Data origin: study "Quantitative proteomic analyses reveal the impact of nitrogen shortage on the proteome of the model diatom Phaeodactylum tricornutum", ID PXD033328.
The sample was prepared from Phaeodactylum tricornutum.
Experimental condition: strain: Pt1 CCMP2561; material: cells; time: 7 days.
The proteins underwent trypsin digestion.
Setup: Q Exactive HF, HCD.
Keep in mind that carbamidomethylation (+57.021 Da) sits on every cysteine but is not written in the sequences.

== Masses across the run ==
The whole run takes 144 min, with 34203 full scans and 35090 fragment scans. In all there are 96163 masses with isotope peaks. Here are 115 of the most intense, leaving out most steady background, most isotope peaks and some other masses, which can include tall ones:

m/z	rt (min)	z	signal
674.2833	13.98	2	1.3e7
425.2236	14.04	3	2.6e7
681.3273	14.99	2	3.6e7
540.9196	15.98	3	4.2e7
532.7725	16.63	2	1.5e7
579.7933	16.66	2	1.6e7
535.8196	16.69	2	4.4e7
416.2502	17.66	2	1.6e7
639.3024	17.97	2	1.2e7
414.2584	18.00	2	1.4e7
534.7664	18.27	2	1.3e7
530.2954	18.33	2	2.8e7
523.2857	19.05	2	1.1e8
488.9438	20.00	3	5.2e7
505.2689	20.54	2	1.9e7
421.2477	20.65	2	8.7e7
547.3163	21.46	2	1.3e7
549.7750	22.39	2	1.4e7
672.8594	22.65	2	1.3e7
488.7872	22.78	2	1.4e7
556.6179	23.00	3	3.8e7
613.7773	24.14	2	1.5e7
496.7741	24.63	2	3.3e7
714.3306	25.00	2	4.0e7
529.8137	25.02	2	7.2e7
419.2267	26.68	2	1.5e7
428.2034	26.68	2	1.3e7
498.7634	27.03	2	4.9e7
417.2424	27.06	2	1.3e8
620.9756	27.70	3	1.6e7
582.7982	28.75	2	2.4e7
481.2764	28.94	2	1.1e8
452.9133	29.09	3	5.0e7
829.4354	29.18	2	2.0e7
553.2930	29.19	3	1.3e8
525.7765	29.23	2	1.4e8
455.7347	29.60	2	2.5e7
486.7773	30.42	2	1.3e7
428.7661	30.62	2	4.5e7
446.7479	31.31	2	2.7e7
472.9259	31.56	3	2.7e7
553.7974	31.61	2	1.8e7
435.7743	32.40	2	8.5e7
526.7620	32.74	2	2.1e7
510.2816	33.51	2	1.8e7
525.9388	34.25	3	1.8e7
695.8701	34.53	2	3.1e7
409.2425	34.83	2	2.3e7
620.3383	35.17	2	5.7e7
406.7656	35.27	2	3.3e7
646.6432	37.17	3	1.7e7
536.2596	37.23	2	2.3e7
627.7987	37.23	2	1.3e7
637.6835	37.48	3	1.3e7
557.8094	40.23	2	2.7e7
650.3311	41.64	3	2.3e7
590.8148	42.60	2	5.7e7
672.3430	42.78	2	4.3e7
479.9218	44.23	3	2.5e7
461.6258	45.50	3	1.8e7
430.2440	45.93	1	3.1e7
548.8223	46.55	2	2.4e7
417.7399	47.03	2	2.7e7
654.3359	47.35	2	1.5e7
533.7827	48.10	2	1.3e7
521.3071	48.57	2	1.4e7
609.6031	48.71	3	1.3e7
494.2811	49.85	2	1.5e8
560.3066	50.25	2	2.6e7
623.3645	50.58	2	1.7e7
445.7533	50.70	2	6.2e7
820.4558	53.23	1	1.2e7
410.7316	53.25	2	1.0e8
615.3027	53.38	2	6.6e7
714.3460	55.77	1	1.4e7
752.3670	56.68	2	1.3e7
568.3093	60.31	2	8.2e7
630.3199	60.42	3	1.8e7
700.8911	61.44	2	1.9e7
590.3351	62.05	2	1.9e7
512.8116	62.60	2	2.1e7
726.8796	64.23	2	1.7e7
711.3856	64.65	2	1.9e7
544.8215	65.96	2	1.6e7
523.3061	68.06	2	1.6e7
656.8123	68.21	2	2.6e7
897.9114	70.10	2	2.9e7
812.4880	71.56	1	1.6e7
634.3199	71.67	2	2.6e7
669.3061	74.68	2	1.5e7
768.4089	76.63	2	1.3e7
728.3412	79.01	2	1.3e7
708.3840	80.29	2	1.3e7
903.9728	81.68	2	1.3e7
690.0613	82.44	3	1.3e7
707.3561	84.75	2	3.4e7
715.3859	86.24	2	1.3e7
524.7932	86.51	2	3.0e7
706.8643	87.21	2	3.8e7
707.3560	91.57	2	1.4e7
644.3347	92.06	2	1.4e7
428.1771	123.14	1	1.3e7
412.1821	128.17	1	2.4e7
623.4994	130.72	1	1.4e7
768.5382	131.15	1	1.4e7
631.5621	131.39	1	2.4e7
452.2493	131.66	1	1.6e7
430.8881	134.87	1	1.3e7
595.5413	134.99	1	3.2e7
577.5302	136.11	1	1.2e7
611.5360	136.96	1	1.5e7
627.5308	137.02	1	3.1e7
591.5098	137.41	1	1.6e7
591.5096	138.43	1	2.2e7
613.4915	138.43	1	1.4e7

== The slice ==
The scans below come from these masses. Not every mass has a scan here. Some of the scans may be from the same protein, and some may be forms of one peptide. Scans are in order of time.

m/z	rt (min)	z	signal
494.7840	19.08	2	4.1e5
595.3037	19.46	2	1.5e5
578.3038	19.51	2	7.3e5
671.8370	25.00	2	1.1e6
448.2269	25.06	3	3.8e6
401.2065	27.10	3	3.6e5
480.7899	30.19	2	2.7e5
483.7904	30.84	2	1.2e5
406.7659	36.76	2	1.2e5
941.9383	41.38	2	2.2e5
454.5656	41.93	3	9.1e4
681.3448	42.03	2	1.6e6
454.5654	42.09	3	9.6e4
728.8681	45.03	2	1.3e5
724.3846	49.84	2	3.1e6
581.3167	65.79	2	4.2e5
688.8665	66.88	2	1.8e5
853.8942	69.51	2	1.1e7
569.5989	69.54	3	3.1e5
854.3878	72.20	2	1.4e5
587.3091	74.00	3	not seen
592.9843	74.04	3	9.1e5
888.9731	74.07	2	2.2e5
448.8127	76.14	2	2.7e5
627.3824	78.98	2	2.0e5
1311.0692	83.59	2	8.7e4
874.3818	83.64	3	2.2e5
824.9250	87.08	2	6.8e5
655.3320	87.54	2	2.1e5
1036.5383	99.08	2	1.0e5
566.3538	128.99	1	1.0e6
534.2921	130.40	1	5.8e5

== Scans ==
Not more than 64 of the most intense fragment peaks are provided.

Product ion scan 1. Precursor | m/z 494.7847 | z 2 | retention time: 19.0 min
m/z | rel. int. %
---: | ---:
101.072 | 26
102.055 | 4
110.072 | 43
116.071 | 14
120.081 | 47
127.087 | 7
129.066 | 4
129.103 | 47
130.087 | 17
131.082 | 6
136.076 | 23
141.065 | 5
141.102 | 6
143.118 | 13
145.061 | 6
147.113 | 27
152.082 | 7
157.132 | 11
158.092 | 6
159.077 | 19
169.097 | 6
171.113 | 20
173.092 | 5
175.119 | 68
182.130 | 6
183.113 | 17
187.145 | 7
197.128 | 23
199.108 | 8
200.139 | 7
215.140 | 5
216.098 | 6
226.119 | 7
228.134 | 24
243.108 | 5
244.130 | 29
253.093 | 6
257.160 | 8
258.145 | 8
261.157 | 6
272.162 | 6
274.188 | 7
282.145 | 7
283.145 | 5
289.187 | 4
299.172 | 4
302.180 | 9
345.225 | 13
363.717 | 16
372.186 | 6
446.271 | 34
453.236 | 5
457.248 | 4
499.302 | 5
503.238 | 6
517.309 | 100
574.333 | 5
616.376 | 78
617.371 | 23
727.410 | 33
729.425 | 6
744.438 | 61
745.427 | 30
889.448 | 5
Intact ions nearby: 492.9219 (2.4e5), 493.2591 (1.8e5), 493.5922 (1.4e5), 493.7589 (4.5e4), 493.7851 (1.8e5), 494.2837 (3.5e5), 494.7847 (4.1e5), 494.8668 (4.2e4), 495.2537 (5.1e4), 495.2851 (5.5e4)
Sequence: SGVQVATAVR isolated at M+1
Posterior probability: 0.99
What each peak is: 101.072 -> immonium Q, 143.118 -> internal-VA-CO, 145.061 -> b2+, 158.092 -> y1-NH3+, 171.113 -> internal-VA, 173.092 -> internal-AT, 175.119 -> y1+, 200.139 -> internal-VQ-CO, 226.119 -> b3-H2O+, 228.134 -> internal-VQ, 244.130 -> b3+, 257.160 -> y2-NH3+, 272.162 -> internal-VAT, 274.188 -> y2+, 299.172 -> internal-QVA, 345.225 -> y3+, 363.717 -> y7-H2O++, 372.186 -> b4+, 446.271 -> y4+, 499.302 -> y5-H2O+, 517.309 -> y5+, 616.376 -> y6+, 727.410 -> y7-NH3+, 744.438 -> y7+

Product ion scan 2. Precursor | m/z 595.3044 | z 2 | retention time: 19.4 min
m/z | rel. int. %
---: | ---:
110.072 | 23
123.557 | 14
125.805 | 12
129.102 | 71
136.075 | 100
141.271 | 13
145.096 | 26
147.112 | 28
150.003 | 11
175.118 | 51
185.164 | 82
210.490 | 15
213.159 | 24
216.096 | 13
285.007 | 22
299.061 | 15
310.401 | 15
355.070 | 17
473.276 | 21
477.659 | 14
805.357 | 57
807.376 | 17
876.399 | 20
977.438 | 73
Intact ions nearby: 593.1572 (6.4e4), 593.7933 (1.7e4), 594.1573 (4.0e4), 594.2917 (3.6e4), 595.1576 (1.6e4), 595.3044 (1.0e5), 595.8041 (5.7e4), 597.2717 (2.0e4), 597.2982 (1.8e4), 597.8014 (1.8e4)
Sequence: LVTAGCDNAIR
Posterior probability: 0.99
What each peak is: 175.118 -> y1+, 185.164 -> a2+, 213.159 -> b2+, 473.276 -> y4+, 805.357 -> y7+, 876.399 -> y8+, 977.438 -> y9+

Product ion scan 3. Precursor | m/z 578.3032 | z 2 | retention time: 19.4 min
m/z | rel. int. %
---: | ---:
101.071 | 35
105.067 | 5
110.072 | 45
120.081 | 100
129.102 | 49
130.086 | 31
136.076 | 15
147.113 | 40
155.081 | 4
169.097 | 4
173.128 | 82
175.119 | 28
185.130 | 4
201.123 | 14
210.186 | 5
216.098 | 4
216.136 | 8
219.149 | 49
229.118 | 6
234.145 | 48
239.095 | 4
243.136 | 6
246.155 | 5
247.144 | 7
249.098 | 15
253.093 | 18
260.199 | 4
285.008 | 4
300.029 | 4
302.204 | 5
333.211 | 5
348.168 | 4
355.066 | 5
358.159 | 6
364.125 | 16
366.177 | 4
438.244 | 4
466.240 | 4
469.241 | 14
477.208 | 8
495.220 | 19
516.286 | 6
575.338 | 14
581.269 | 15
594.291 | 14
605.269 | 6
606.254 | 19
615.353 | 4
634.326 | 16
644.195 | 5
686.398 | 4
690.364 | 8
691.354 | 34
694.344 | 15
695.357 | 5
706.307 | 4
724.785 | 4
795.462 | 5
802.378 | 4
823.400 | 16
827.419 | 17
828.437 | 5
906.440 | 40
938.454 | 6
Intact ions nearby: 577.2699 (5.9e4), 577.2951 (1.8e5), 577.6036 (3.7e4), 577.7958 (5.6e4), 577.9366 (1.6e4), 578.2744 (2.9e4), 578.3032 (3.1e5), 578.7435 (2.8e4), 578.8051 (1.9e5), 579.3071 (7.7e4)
Sequence: SLQHDLEVSK
Posterior probability: 0.99
What each peak is: 101.071 -> immonium Q, 110.072 -> immonium H, 129.102 -> y1-H2O+, 130.086 -> y1-NH3+, 147.113 -> y1+, 173.128 -> a2+, 201.123 -> b2+, 216.136 -> y2-H2O+, 234.145 -> y2+, 333.211 -> y3+, 358.159 -> internal-DLE, 366.177 -> internal-HDL, 438.244 -> a4+, 466.240 -> b4+, 469.241 -> y8-H2O++, 495.220 -> internal-HDLE, 575.338 -> y5+, 581.269 -> b5+, 690.364 -> y6+, 694.344 -> b6+, 823.400 -> b7+, 827.419 -> y7+, 938.454 -> y8-NH3+

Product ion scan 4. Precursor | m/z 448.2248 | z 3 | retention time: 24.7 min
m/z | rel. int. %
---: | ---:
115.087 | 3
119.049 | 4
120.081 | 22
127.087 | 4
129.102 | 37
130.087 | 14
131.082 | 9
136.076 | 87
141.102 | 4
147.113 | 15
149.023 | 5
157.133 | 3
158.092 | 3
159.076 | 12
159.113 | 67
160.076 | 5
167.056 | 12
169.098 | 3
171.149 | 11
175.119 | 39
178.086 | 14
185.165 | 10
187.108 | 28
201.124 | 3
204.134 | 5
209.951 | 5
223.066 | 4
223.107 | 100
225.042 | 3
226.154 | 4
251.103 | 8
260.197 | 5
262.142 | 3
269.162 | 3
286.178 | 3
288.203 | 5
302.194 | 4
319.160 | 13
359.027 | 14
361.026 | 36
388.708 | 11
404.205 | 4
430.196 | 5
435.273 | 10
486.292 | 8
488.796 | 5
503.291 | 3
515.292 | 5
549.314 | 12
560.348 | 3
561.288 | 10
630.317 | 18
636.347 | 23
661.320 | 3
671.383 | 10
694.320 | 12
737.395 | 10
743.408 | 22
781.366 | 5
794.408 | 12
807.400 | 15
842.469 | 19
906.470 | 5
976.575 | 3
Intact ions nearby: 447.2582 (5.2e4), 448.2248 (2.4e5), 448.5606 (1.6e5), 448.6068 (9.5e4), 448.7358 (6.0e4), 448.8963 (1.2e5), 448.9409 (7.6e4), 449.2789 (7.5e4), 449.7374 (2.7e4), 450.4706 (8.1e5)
Sequence: SYSVVLDEM[+15.9949]KR
Posterior probability: 0.90
What each peak is: 136.076 -> immonium Y, 158.092 -> y1-NH3+, 175.119 -> y1+, 223.107 -> a2+, 251.103 -> b2+, 286.178 -> internal-SVV, 404.205 -> y6++, 515.292 -> y4-CH4SO+, 630.317 -> y5-CH4SO+, 694.320 -> y5+, 743.408 -> y6-CH4SO+, 807.400 -> y6+, 842.469 -> y7-CH4SO+, 906.470 -> y7+
Another precursor seems to contribute: TGTSNFLR [z=2] - 159.076 -> b2+, 288.203 -> y2+, 435.273 -> y3+, 549.314 -> y4+, 636.347 -> y5+, 737.395 -> y6+

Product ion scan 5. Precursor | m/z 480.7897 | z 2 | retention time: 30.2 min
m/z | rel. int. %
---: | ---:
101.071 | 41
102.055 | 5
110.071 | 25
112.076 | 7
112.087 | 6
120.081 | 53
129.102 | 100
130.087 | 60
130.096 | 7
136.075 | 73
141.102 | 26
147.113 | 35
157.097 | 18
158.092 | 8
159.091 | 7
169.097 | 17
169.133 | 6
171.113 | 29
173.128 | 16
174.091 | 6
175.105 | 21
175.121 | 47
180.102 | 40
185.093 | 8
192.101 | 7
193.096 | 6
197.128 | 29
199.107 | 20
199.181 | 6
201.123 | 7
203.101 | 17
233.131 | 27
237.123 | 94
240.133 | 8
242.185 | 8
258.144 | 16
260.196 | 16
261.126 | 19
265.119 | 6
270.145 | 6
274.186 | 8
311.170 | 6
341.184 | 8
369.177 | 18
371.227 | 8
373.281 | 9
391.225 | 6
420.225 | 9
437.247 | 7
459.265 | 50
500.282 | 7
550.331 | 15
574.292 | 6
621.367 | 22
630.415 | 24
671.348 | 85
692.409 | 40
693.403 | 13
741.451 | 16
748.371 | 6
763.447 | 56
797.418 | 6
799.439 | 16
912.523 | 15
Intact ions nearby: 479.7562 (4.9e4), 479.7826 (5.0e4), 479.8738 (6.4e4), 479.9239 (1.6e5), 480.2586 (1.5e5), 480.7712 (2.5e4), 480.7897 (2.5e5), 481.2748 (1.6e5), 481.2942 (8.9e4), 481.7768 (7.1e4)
Sequence: TTQSGLLLK
Posterior probability: 0.99
What each peak is: 101.071 -> immonium Q, 129.102 -> y1-H2O+, 130.087 -> y1-NH3+, 147.113 -> y1+, 175.105 -> a2+, 185.093 -> b2-H2O+, 203.101 -> b2+, 242.185 -> y2-H2O+, 260.196 -> y2+, 371.227 -> y7-NH3++, 373.281 -> y3+, 630.415 -> y6+, 741.451 -> y7-NH3+
Another precursor seems to contribute: TPAAAIYVR [z=2] - 199.107 -> b2+, 270.145 -> b3+, 274.186 -> y2+, 437.247 -> y3+, 550.331 -> y4+, 621.367 -> y5+, 692.409 -> y6+, 763.447 -> y7+

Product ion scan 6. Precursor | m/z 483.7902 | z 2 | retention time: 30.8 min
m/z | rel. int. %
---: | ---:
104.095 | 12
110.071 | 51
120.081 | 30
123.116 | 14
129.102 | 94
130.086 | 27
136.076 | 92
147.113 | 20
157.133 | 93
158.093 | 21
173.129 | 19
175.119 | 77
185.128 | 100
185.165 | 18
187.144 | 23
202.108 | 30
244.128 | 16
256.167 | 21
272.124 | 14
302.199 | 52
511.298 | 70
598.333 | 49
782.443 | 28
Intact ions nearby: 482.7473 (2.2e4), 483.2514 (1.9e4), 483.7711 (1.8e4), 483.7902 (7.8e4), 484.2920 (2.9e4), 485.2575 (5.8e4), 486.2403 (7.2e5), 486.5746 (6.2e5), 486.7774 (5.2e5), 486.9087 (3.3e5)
Sequence: ALALSPAAPR
Posterior probability: 0.99
What each peak is: 157.133 -> a2+, 158.093 -> y1-NH3+, 175.119 -> y1+, 185.128 -> b2+, 256.167 -> b3+, 511.298 -> y5+, 598.333 -> y6+, 782.443 -> y8+

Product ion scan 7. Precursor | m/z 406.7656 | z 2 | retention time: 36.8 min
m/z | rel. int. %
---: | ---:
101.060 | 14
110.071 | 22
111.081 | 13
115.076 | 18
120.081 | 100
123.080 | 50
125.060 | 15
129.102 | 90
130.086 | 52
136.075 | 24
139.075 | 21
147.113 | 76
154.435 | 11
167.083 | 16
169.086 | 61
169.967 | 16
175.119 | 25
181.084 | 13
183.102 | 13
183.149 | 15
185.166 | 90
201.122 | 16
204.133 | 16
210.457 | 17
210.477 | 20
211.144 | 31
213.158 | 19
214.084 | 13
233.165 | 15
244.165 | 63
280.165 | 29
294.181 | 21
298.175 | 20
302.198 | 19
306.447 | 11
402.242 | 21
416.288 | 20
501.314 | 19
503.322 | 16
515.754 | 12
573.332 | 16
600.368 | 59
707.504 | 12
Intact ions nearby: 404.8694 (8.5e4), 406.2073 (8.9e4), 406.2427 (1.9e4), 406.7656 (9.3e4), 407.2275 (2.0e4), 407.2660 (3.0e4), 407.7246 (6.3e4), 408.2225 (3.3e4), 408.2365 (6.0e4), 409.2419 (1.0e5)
Sequence: VIPSLVGK
Posterior probability: 0.99
What each peak is: 129.102 -> y1-H2O+, 130.086 -> y1-NH3+, 147.113 -> y1+, 185.166 -> a2+, 204.133 -> y2+, 213.158 -> b2+, 280.165 -> internal-IPS-H2O, 298.175 -> internal-IPS, 416.288 -> y4+, 503.322 -> y5+, 600.368 -> y6+

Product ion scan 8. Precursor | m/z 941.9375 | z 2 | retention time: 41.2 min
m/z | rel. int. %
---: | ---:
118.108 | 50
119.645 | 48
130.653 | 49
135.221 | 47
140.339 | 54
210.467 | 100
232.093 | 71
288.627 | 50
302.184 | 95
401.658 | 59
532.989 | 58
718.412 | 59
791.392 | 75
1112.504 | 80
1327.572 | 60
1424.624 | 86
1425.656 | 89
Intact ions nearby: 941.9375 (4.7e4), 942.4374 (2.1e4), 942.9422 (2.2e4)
Sequence: SGSLNPSQGYTTAGWSNR
Posterior probability: 0.60
What each peak is: 232.093 -> b3+, 791.392 -> y7+, 1112.504 -> y10+

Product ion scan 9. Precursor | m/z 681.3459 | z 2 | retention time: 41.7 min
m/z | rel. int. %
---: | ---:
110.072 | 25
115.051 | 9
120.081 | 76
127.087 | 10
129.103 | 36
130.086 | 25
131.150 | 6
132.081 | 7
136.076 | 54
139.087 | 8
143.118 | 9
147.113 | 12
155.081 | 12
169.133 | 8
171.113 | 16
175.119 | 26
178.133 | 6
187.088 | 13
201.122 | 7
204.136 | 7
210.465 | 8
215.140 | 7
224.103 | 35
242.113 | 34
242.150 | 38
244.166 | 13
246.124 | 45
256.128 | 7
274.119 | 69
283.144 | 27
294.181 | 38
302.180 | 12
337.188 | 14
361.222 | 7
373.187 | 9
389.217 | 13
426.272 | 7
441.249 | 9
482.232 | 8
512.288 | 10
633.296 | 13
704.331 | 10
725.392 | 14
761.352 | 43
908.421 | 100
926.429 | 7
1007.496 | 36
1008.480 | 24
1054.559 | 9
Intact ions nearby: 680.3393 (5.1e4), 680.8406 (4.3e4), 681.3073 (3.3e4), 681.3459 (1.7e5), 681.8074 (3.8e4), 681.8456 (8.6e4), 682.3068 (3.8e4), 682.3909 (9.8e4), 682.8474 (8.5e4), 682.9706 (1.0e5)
Sequence: GPSLVFGASGEQGR
Posterior probability: 0.99
What each peak is: 120.081 -> immonium F, 127.087 -> a2+, 155.081 -> b2+, 175.119 -> y1+, 224.103 -> b3-H2O+, 242.113 -> b3+, 337.188 -> b4-H2O+, 633.296 -> y6+, 704.331 -> y7+, 761.352 -> y8+, 908.421 -> y9+, 1007.496 -> y10+

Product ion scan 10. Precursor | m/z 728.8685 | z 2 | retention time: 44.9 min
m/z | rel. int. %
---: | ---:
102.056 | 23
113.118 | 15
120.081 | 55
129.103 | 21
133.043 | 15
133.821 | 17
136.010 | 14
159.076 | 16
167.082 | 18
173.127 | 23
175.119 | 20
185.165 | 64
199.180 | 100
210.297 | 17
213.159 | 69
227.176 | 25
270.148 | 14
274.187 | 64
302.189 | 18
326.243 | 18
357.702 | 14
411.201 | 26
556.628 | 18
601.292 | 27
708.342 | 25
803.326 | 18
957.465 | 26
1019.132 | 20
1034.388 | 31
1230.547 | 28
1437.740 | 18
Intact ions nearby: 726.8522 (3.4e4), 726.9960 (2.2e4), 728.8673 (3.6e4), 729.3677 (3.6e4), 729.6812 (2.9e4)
Sequence: LITGDLENPDDVR
Posterior probability: 0.90
What each peak is: 102.056 -> immonium E, 175.119 -> y1+, 199.180 -> a2+, 227.176 -> b2+, 274.187 -> y2+, 601.292 -> y5+, 957.465 -> y8+, 1230.547 -> y11+

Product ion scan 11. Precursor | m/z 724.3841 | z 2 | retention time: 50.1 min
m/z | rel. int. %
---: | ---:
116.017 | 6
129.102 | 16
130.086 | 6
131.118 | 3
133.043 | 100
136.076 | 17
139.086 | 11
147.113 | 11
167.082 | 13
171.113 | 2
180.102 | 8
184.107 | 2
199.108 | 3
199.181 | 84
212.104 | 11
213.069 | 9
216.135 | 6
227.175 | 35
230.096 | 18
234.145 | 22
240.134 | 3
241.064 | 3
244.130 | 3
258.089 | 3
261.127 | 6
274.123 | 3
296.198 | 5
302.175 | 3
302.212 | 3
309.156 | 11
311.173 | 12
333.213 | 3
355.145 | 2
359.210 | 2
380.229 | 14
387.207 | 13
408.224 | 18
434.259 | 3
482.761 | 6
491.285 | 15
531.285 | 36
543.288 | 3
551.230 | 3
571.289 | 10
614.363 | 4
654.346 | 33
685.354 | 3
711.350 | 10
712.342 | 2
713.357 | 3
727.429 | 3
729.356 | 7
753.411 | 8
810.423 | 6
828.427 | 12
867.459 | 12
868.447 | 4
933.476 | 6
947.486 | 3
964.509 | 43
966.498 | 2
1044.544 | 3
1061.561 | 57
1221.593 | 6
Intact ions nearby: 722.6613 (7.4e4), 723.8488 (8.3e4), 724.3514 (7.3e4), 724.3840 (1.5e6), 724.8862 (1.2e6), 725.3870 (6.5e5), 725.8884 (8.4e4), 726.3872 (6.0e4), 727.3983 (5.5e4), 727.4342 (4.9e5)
Sequence: IICPPNVYGTVSK
Posterior probability: 0.99
What each peak is: 129.102 -> y1-H2O+, 130.086 -> y1-NH3+, 133.043 -> immonium C(cam), 136.076 -> immonium Y, 147.113 -> y1+, 184.107 -> internal-PN-CO, 199.181 -> a2+, 212.104 -> internal-PN, 216.135 -> y2-H2O+, 227.175 -> b2+, 230.096 -> internal-CP-CO, 234.145 -> y2+, 258.089 -> internal-CP, 274.123 -> internal-IC, 309.156 -> internal-PPN, 311.173 -> internal-PNV, 333.213 -> y3+, 355.145 -> internal-CPP, 359.210 -> a3+, 387.207 -> b3+, 408.224 -> internal-PPNV, 434.259 -> y4+, 482.761 -> y9++, 491.285 -> y5+, 531.285 -> y10++, 571.289 -> internal-PPNVY, 654.346 -> y6+, 753.411 -> y7+, 867.459 -> y8+, 947.486 -> y9-NH3+, 964.509 -> y9+, 1044.544 -> y10-NH3+, 1061.561 -> y10+, 1221.593 -> y11+

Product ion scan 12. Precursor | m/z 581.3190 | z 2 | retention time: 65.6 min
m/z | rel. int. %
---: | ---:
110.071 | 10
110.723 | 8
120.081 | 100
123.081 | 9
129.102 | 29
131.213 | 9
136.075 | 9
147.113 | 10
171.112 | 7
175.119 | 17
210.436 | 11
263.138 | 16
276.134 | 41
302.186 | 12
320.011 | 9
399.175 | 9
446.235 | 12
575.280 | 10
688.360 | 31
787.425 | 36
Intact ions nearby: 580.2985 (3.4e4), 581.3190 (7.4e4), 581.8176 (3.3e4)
Sequence: GAFVVLEGVDR
Posterior probability: 0.99
What each peak is: 120.081 -> immonium F, 175.119 -> y1+, 276.134 -> b3+, 446.235 -> y4+, 575.280 -> y5+, 688.360 -> y6+, 787.425 -> y7+

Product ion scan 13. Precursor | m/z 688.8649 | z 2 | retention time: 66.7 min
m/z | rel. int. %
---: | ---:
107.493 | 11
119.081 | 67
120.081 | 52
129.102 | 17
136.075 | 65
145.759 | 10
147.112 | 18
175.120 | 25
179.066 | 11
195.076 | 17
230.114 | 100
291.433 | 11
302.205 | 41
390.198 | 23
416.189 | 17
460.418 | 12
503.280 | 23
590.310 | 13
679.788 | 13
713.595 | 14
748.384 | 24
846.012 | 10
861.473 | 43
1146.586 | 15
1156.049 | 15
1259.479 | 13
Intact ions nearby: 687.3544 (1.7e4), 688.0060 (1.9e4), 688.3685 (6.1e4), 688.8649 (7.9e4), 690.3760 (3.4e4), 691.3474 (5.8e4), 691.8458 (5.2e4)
Sequence: TQWVLSASLGEGK isolated at M+1
Posterior probability: 0.99
What each peak is: 129.102 -> y1-H2O+, 147.112 -> y1+, 230.114 -> b2+, 390.198 -> y4+, 416.189 -> b3+, 503.280 -> y5+, 590.310 -> y6+, 748.384 -> y8+, 861.473 -> y9+

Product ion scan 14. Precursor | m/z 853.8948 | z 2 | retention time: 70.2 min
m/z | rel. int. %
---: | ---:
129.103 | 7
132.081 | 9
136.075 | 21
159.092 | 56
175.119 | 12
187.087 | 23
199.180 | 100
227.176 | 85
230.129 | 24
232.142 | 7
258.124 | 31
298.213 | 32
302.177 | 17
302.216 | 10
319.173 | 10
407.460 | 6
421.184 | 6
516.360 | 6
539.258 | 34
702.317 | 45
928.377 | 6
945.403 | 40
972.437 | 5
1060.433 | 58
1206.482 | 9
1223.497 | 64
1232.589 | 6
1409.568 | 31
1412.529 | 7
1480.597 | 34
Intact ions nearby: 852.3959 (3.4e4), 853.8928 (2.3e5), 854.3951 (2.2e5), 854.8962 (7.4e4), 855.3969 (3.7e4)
Sequence: LIAWYDNEYGYSGR
Posterior probability: 0.99
What each peak is: 136.075 -> immonium Y, 159.092 -> immonium W, 175.119 -> y1+, 199.180 -> a2+, 227.176 -> b2+, 230.129 -> internal-AW-CO, 232.142 -> y2+, 258.124 -> internal-AW, 298.213 -> b3+, 319.173 -> y3+, 421.184 -> internal-AWY, 539.258 -> y5+, 702.317 -> y6+, 928.377 -> y8-NH3+, 945.403 -> y8+, 1060.433 -> y9+, 1206.482 -> y10-NH3+, 1223.497 -> y10+, 1409.568 -> y11+, 1480.597 -> y12+

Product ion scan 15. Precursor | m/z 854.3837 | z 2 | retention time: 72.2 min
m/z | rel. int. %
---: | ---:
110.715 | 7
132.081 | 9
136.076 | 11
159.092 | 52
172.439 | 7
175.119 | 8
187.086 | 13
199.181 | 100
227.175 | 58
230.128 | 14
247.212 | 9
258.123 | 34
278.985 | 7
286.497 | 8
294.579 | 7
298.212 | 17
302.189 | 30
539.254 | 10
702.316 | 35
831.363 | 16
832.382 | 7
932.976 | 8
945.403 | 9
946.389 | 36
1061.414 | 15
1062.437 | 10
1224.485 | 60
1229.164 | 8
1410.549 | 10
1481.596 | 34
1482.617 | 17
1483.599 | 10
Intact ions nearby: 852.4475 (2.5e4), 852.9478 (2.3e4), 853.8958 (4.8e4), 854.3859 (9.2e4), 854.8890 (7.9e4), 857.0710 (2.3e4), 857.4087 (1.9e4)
Relative to scan 14, this peptide measures about 0.98 Da heavier. Shared peaks include that scan's b2+, b3+, y1+, y5+ and y6+. Shifted by that mass: that scan's y8+ to 946.389, y9+ to 1061.414, y10+ to 1224.485, y11+ to 1410.549, y12+ to 1481.596.
Sequence: LIAWYDN[+0.9840]EYGYSGR
Posterior probability: 0.99
What each peak is: 136.076 -> immonium Y, 159.092 -> immonium W, 175.119 -> y1+, 199.181 -> a2+, 227.175 -> b2+, 230.128 -> internal-AW-CO, 258.123 -> internal-AW, 298.212 -> b3+, 539.254 -> y5+, 702.316 -> y6+, 831.363 -> y7+, 946.389 -> y8+, 1061.414 -> y9+, 1224.485 -> y10+, 1410.549 -> y11+, 1481.596 -> y12+

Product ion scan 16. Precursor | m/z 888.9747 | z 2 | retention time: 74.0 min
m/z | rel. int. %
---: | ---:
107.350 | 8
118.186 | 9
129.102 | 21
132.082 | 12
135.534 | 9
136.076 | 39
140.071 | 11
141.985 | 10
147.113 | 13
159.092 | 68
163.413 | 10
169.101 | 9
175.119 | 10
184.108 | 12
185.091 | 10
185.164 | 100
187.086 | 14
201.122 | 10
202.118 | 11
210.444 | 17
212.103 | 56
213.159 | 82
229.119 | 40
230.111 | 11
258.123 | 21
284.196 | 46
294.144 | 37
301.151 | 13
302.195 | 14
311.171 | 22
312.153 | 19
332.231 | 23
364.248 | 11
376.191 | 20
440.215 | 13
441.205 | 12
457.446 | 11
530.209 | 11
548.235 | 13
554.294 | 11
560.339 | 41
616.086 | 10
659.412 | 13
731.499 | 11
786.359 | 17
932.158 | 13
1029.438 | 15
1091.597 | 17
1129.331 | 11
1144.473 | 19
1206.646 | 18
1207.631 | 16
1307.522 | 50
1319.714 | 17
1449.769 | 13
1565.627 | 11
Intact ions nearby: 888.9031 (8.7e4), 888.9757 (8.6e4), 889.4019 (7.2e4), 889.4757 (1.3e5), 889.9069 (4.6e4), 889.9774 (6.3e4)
Sequence: QTVEIDGDFLVLDGKK
Posterior probability: 0.99
What each peak is: 129.102 -> y1-H2O+, 147.113 -> y1+, 202.118 -> a2+, 212.103 -> b2-H2O+, 230.111 -> b2+, 301.151 -> internal-DGK, 311.171 -> b3-H2O+, 312.153 -> b3-NH3+, 332.231 -> y3+, 440.215 -> b4-H2O+, 441.205 -> b4-NH3+, 560.339 -> y5+, 659.412 -> y6+, 1091.597 -> y10+, 1206.646 -> y11+, 1319.714 -> y12+

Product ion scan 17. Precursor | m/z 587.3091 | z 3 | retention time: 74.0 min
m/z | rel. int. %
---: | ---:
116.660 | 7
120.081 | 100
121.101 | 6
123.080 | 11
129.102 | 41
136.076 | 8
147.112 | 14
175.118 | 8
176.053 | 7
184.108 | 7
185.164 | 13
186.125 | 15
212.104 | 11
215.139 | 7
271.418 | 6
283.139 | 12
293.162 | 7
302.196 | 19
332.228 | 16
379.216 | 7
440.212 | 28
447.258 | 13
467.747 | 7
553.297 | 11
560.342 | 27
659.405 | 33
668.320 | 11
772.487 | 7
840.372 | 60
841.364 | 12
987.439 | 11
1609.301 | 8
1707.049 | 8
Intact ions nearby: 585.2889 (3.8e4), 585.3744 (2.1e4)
Compared with scan 16, the neutral mass is about 17.03 Da lighter. Recurring here: that scan's y1+, y3+, y5+ and y6+.
Sequence: [-17.0265]-QTVEIDGDFLVLDGKK
Posterior probability: 0.90
What each peak is: 120.081 -> immonium F, 129.102 -> y1-H2O+, 147.112 -> y1+, 332.228 -> y3+, 447.258 -> y4+, 560.342 -> y5+, 659.405 -> y6+, 772.487 -> y7+, 841.364 -> b8+

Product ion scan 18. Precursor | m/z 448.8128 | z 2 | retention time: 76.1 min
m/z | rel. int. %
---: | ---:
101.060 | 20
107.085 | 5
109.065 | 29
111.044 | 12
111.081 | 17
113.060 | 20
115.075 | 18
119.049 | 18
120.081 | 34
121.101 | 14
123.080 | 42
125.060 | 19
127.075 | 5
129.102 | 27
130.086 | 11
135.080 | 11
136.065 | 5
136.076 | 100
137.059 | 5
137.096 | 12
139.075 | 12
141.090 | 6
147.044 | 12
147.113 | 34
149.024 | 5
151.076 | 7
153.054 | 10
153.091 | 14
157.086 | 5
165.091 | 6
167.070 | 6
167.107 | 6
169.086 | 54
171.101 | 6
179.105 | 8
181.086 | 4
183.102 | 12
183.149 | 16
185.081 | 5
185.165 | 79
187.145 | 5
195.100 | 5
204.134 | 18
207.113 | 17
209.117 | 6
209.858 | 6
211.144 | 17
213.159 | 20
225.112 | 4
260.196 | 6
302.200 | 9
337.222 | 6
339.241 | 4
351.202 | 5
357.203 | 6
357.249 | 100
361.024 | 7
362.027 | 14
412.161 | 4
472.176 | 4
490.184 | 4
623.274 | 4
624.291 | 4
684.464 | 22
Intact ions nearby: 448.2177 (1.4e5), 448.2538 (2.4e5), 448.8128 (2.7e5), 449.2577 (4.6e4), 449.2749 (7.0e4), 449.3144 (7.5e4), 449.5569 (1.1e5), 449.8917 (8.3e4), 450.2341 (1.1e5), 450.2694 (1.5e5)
Sequence: LVLTIPLK
Posterior probability: 0.90
What each peak is: 129.102 -> y1-H2O+, 130.086 -> y1-NH3+, 147.113 -> y1+, 185.165 -> a2+, 213.159 -> b2+, 260.196 -> y2+, 339.241 -> y3-H2O+, 357.249 -> y3+, 684.464 -> y6+

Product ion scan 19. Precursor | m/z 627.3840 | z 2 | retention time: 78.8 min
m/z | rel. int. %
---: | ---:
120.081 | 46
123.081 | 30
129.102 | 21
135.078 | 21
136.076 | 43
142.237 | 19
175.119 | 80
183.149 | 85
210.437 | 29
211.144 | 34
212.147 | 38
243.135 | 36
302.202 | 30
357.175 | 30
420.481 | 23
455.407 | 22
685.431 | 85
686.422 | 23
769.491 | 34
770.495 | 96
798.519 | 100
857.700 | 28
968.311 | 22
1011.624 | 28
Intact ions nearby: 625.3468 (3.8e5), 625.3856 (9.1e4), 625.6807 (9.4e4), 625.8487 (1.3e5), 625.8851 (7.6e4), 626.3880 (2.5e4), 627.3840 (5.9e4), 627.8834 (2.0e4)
Sequence: IENVLGIQVIR
Posterior probability: 0.99
What each peak is: 175.119 -> y1+, 243.135 -> b2+, 357.175 -> b3+, 685.431 -> y6+, 798.519 -> y7+, 1011.624 -> y9+

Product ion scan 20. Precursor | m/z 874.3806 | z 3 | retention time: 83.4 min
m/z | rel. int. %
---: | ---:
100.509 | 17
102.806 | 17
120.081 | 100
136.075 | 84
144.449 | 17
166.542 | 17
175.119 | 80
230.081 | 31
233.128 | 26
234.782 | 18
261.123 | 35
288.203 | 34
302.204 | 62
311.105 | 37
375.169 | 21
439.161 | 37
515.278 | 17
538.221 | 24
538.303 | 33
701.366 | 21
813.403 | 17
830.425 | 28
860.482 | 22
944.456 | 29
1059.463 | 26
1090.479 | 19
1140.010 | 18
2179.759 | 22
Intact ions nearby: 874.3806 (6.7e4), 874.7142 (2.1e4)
Sequence: YM[+15.9949]QVLEPYFNNM[+15.9949]DDQYSYLR
Posterior probability: 0.90
What each peak is: 120.081 -> immonium F, 136.075 -> immonium Y, 175.119 -> y1+, 233.128 -> internal-PY-CO, 261.123 -> internal-PY, 288.203 -> y2+, 311.105 -> b2+, 375.169 -> b3-CH4SO+, 439.161 -> b3+, 538.303 -> y4+, 701.366 -> y5+, 944.456 -> y7+, 1059.463 -> y8+

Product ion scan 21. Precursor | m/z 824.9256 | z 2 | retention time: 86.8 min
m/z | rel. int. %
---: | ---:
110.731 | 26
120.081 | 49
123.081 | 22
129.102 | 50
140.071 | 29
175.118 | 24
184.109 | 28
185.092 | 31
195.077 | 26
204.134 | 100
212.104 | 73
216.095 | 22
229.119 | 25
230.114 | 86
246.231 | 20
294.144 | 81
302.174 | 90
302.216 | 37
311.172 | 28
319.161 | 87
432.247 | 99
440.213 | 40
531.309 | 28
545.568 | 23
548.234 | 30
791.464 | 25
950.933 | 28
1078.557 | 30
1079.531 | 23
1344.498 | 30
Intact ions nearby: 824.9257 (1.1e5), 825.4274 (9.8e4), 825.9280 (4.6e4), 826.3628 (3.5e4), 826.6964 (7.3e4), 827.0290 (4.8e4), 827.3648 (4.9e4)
Relative to scan 16, the neutral mass is about 128.10 Da lighter. The peaks in common include scan 16's b2+. Moved by the same mass: scan 16's y3+ to 204.134 (y2+ here), y5+ to 432.247 (y4+ here), y6+ to 531.309 (y5+ here).
Sequence: QTVEIDGDFLVLDGK
Posterior probability: 0.99
What each peak is: 120.081 -> immonium F, 129.102 -> y1-H2O+, 204.134 -> y2+, 212.104 -> b2-H2O+, 229.119 -> internal-VE, 230.114 -> b2+, 311.172 -> b3-H2O+, 319.161 -> y3+, 432.247 -> y4+, 440.213 -> b4-H2O+, 531.309 -> y5+, 791.464 -> y7+

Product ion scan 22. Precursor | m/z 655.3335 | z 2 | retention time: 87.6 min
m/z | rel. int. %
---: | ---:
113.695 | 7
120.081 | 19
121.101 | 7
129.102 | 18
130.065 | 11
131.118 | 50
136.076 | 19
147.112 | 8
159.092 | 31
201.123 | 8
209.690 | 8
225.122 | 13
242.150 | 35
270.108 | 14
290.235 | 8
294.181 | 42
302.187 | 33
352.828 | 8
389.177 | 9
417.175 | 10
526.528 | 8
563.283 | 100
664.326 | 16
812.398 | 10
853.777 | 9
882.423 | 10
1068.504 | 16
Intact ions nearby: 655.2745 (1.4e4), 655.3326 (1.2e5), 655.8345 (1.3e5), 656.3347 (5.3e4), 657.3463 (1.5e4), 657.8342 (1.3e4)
Sequence: IQWAFTPGDFK
Posterior probability: 0.99
What each peak is: 120.081 -> immonium F, 129.102 -> y1-H2O+, 147.112 -> y1+, 159.092 -> immonium W, 225.122 -> b2-NH3+, 242.150 -> b2+, 270.108 -> internal-PGD, 294.181 -> y2+, 417.175 -> internal-PGDF, 563.283 -> y5+, 664.326 -> y6+, 882.423 -> y8+, 1068.504 -> y9+

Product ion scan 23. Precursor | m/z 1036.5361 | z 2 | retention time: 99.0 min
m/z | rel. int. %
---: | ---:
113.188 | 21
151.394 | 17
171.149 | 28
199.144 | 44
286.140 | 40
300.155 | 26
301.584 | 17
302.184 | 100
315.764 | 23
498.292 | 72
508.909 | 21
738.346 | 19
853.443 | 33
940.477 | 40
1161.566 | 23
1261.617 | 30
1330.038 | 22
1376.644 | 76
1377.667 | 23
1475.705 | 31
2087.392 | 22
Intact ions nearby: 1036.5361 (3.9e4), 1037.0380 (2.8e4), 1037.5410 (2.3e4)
Sequence: VVVEGLVDTGYSPVYAFTR
Posterior probability: 0.90
What each peak is: 171.149 -> a2+, 199.144 -> b2+, 286.140 -> internal-VEG, 300.155 -> internal-EGL, 738.346 -> y13++, 853.443 -> y7+, 940.477 -> y8+, 1261.617 -> y11+, 1376.644 -> y12+, 1475.705 -> y13+

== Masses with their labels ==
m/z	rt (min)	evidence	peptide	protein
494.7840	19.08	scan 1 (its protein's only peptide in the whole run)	SGVQVATAVR isolated at M+1	Thymus-specific serine protease (B7GE70) (rests on one peptide)
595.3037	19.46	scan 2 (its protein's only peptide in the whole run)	LVTAGCDNAIR	Sec13 (rests on one peptide)
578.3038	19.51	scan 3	SLQHDLEVSK	NmrA-like domain-containing protein (B7GED7)
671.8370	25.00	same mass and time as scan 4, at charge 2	SYSVVLDEM[+15.9949]KR	H(+)-transporting two-sector ATPase (B7G162)
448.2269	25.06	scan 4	SYSVVLDEM[+15.9949]KR	H(+)-transporting two-sector ATPase (B7G162)
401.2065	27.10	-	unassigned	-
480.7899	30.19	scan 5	TTQSGLLLK	dTMP kinase (A0A8J9X125)
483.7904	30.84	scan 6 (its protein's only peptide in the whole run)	ALALSPAAPR	Uncharacterized protein (B7GEJ3) (rests on one peptide)
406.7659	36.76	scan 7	VIPSLVGK	GapC1
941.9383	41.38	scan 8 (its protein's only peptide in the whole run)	SGSLNPSQGYTTAGWSNR (uncertain)	Metallo-beta-lactamase domain-containing protein (B7FUW1), if the peptide is right (rests on one peptide)
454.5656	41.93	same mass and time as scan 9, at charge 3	GPSLVFGASGEQGR	NmrA-like domain-containing protein (B7GED7)
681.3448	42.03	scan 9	GPSLVFGASGEQGR	NmrA-like domain-containing protein (B7GED7)
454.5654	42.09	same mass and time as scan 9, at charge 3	GPSLVFGASGEQGR	NmrA-like domain-containing protein (B7GED7)
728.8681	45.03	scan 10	LITGDLENPDDVR	NmrA-like domain-containing protein (B7GED7)
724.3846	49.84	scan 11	IICPPNVYGTVSK	H(+)-transporting two-sector ATPase (B7G162)
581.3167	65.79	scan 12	GAFVVLEGVDR	dTMP kinase (A0A8J9X125)
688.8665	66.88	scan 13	TQWVLSASLGEGK isolated at M+1	NmrA-like domain-containing protein (B7GED7)
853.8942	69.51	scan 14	LIAWYDNEYGYSGR	GapC1
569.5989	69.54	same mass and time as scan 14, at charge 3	LIAWYDNEYGYSGR	GapC1
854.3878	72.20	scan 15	LIAWYDN[+0.9840]EYGYSGR	GapC1
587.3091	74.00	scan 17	[-17.0265]-QTVEIDGDFLVLDGKK	GapC1
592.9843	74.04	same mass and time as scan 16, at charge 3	QTVEIDGDFLVLDGKK	GapC1
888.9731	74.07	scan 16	QTVEIDGDFLVLDGKK	GapC1
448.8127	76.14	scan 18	LVLTIPLK	NmrA-like domain-containing protein (B7GED7)
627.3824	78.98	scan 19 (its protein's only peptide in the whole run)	IENVLGIQVIR	Uncharacterized protein (A0A8J9RZH6) (rests on one peptide)
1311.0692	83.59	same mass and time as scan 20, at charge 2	YM[+15.9949]QVLEPYFNNM[+15.9949]DDQYSYLR	H(+)-transporting two-sector ATPase (B7G162)
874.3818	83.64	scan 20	YM[+15.9949]QVLEPYFNNM[+15.9949]DDQYSYLR	H(+)-transporting two-sector ATPase (B7G162)
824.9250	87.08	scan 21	QTVEIDGDFLVLDGK	GapC1
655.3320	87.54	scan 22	IQWAFTPGDFK	H(+)-transporting two-sector ATPase (B7G162)
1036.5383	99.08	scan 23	VVVEGLVDTGYSPVYAFTR	NmrA-like domain-containing protein (B7GED7)
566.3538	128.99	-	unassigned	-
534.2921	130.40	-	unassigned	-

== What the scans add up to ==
- Scans 3, 9, 10, 13, 18 and 23: 6 peptides of NmrA-like domain-containing protein (PHATRDRAFT_50525, B7GED7). These scans cover residues 8-40, 55-67, 210-222, 307-316 and 546-553 of its 688 residues.
- Scans 4, 11, 20 and 22: 4 peptides of H(+)-transporting two-sector ATPase (PHATRDRAFT_27923, B7G162). These scans cover residues 125-135, 160-172, 463-482 and 604-614 of its 623 residues.
- Scans 5 and 12: 2 peptides of dTMP kinase (PTTT1_LOCUS6843, A0A8J9X125). These scans cover residues 11-21 and 25-33 of its 156 residues.
- Scans 7, 14, 15, 16, 17 and 21: 4 peptides of Glyceraldehyde-3-phosphate dehydrogenase (GapC1, Q9M7R4). These scans cover residues 96-111, 259-266 and 349-362 of its 379 residues.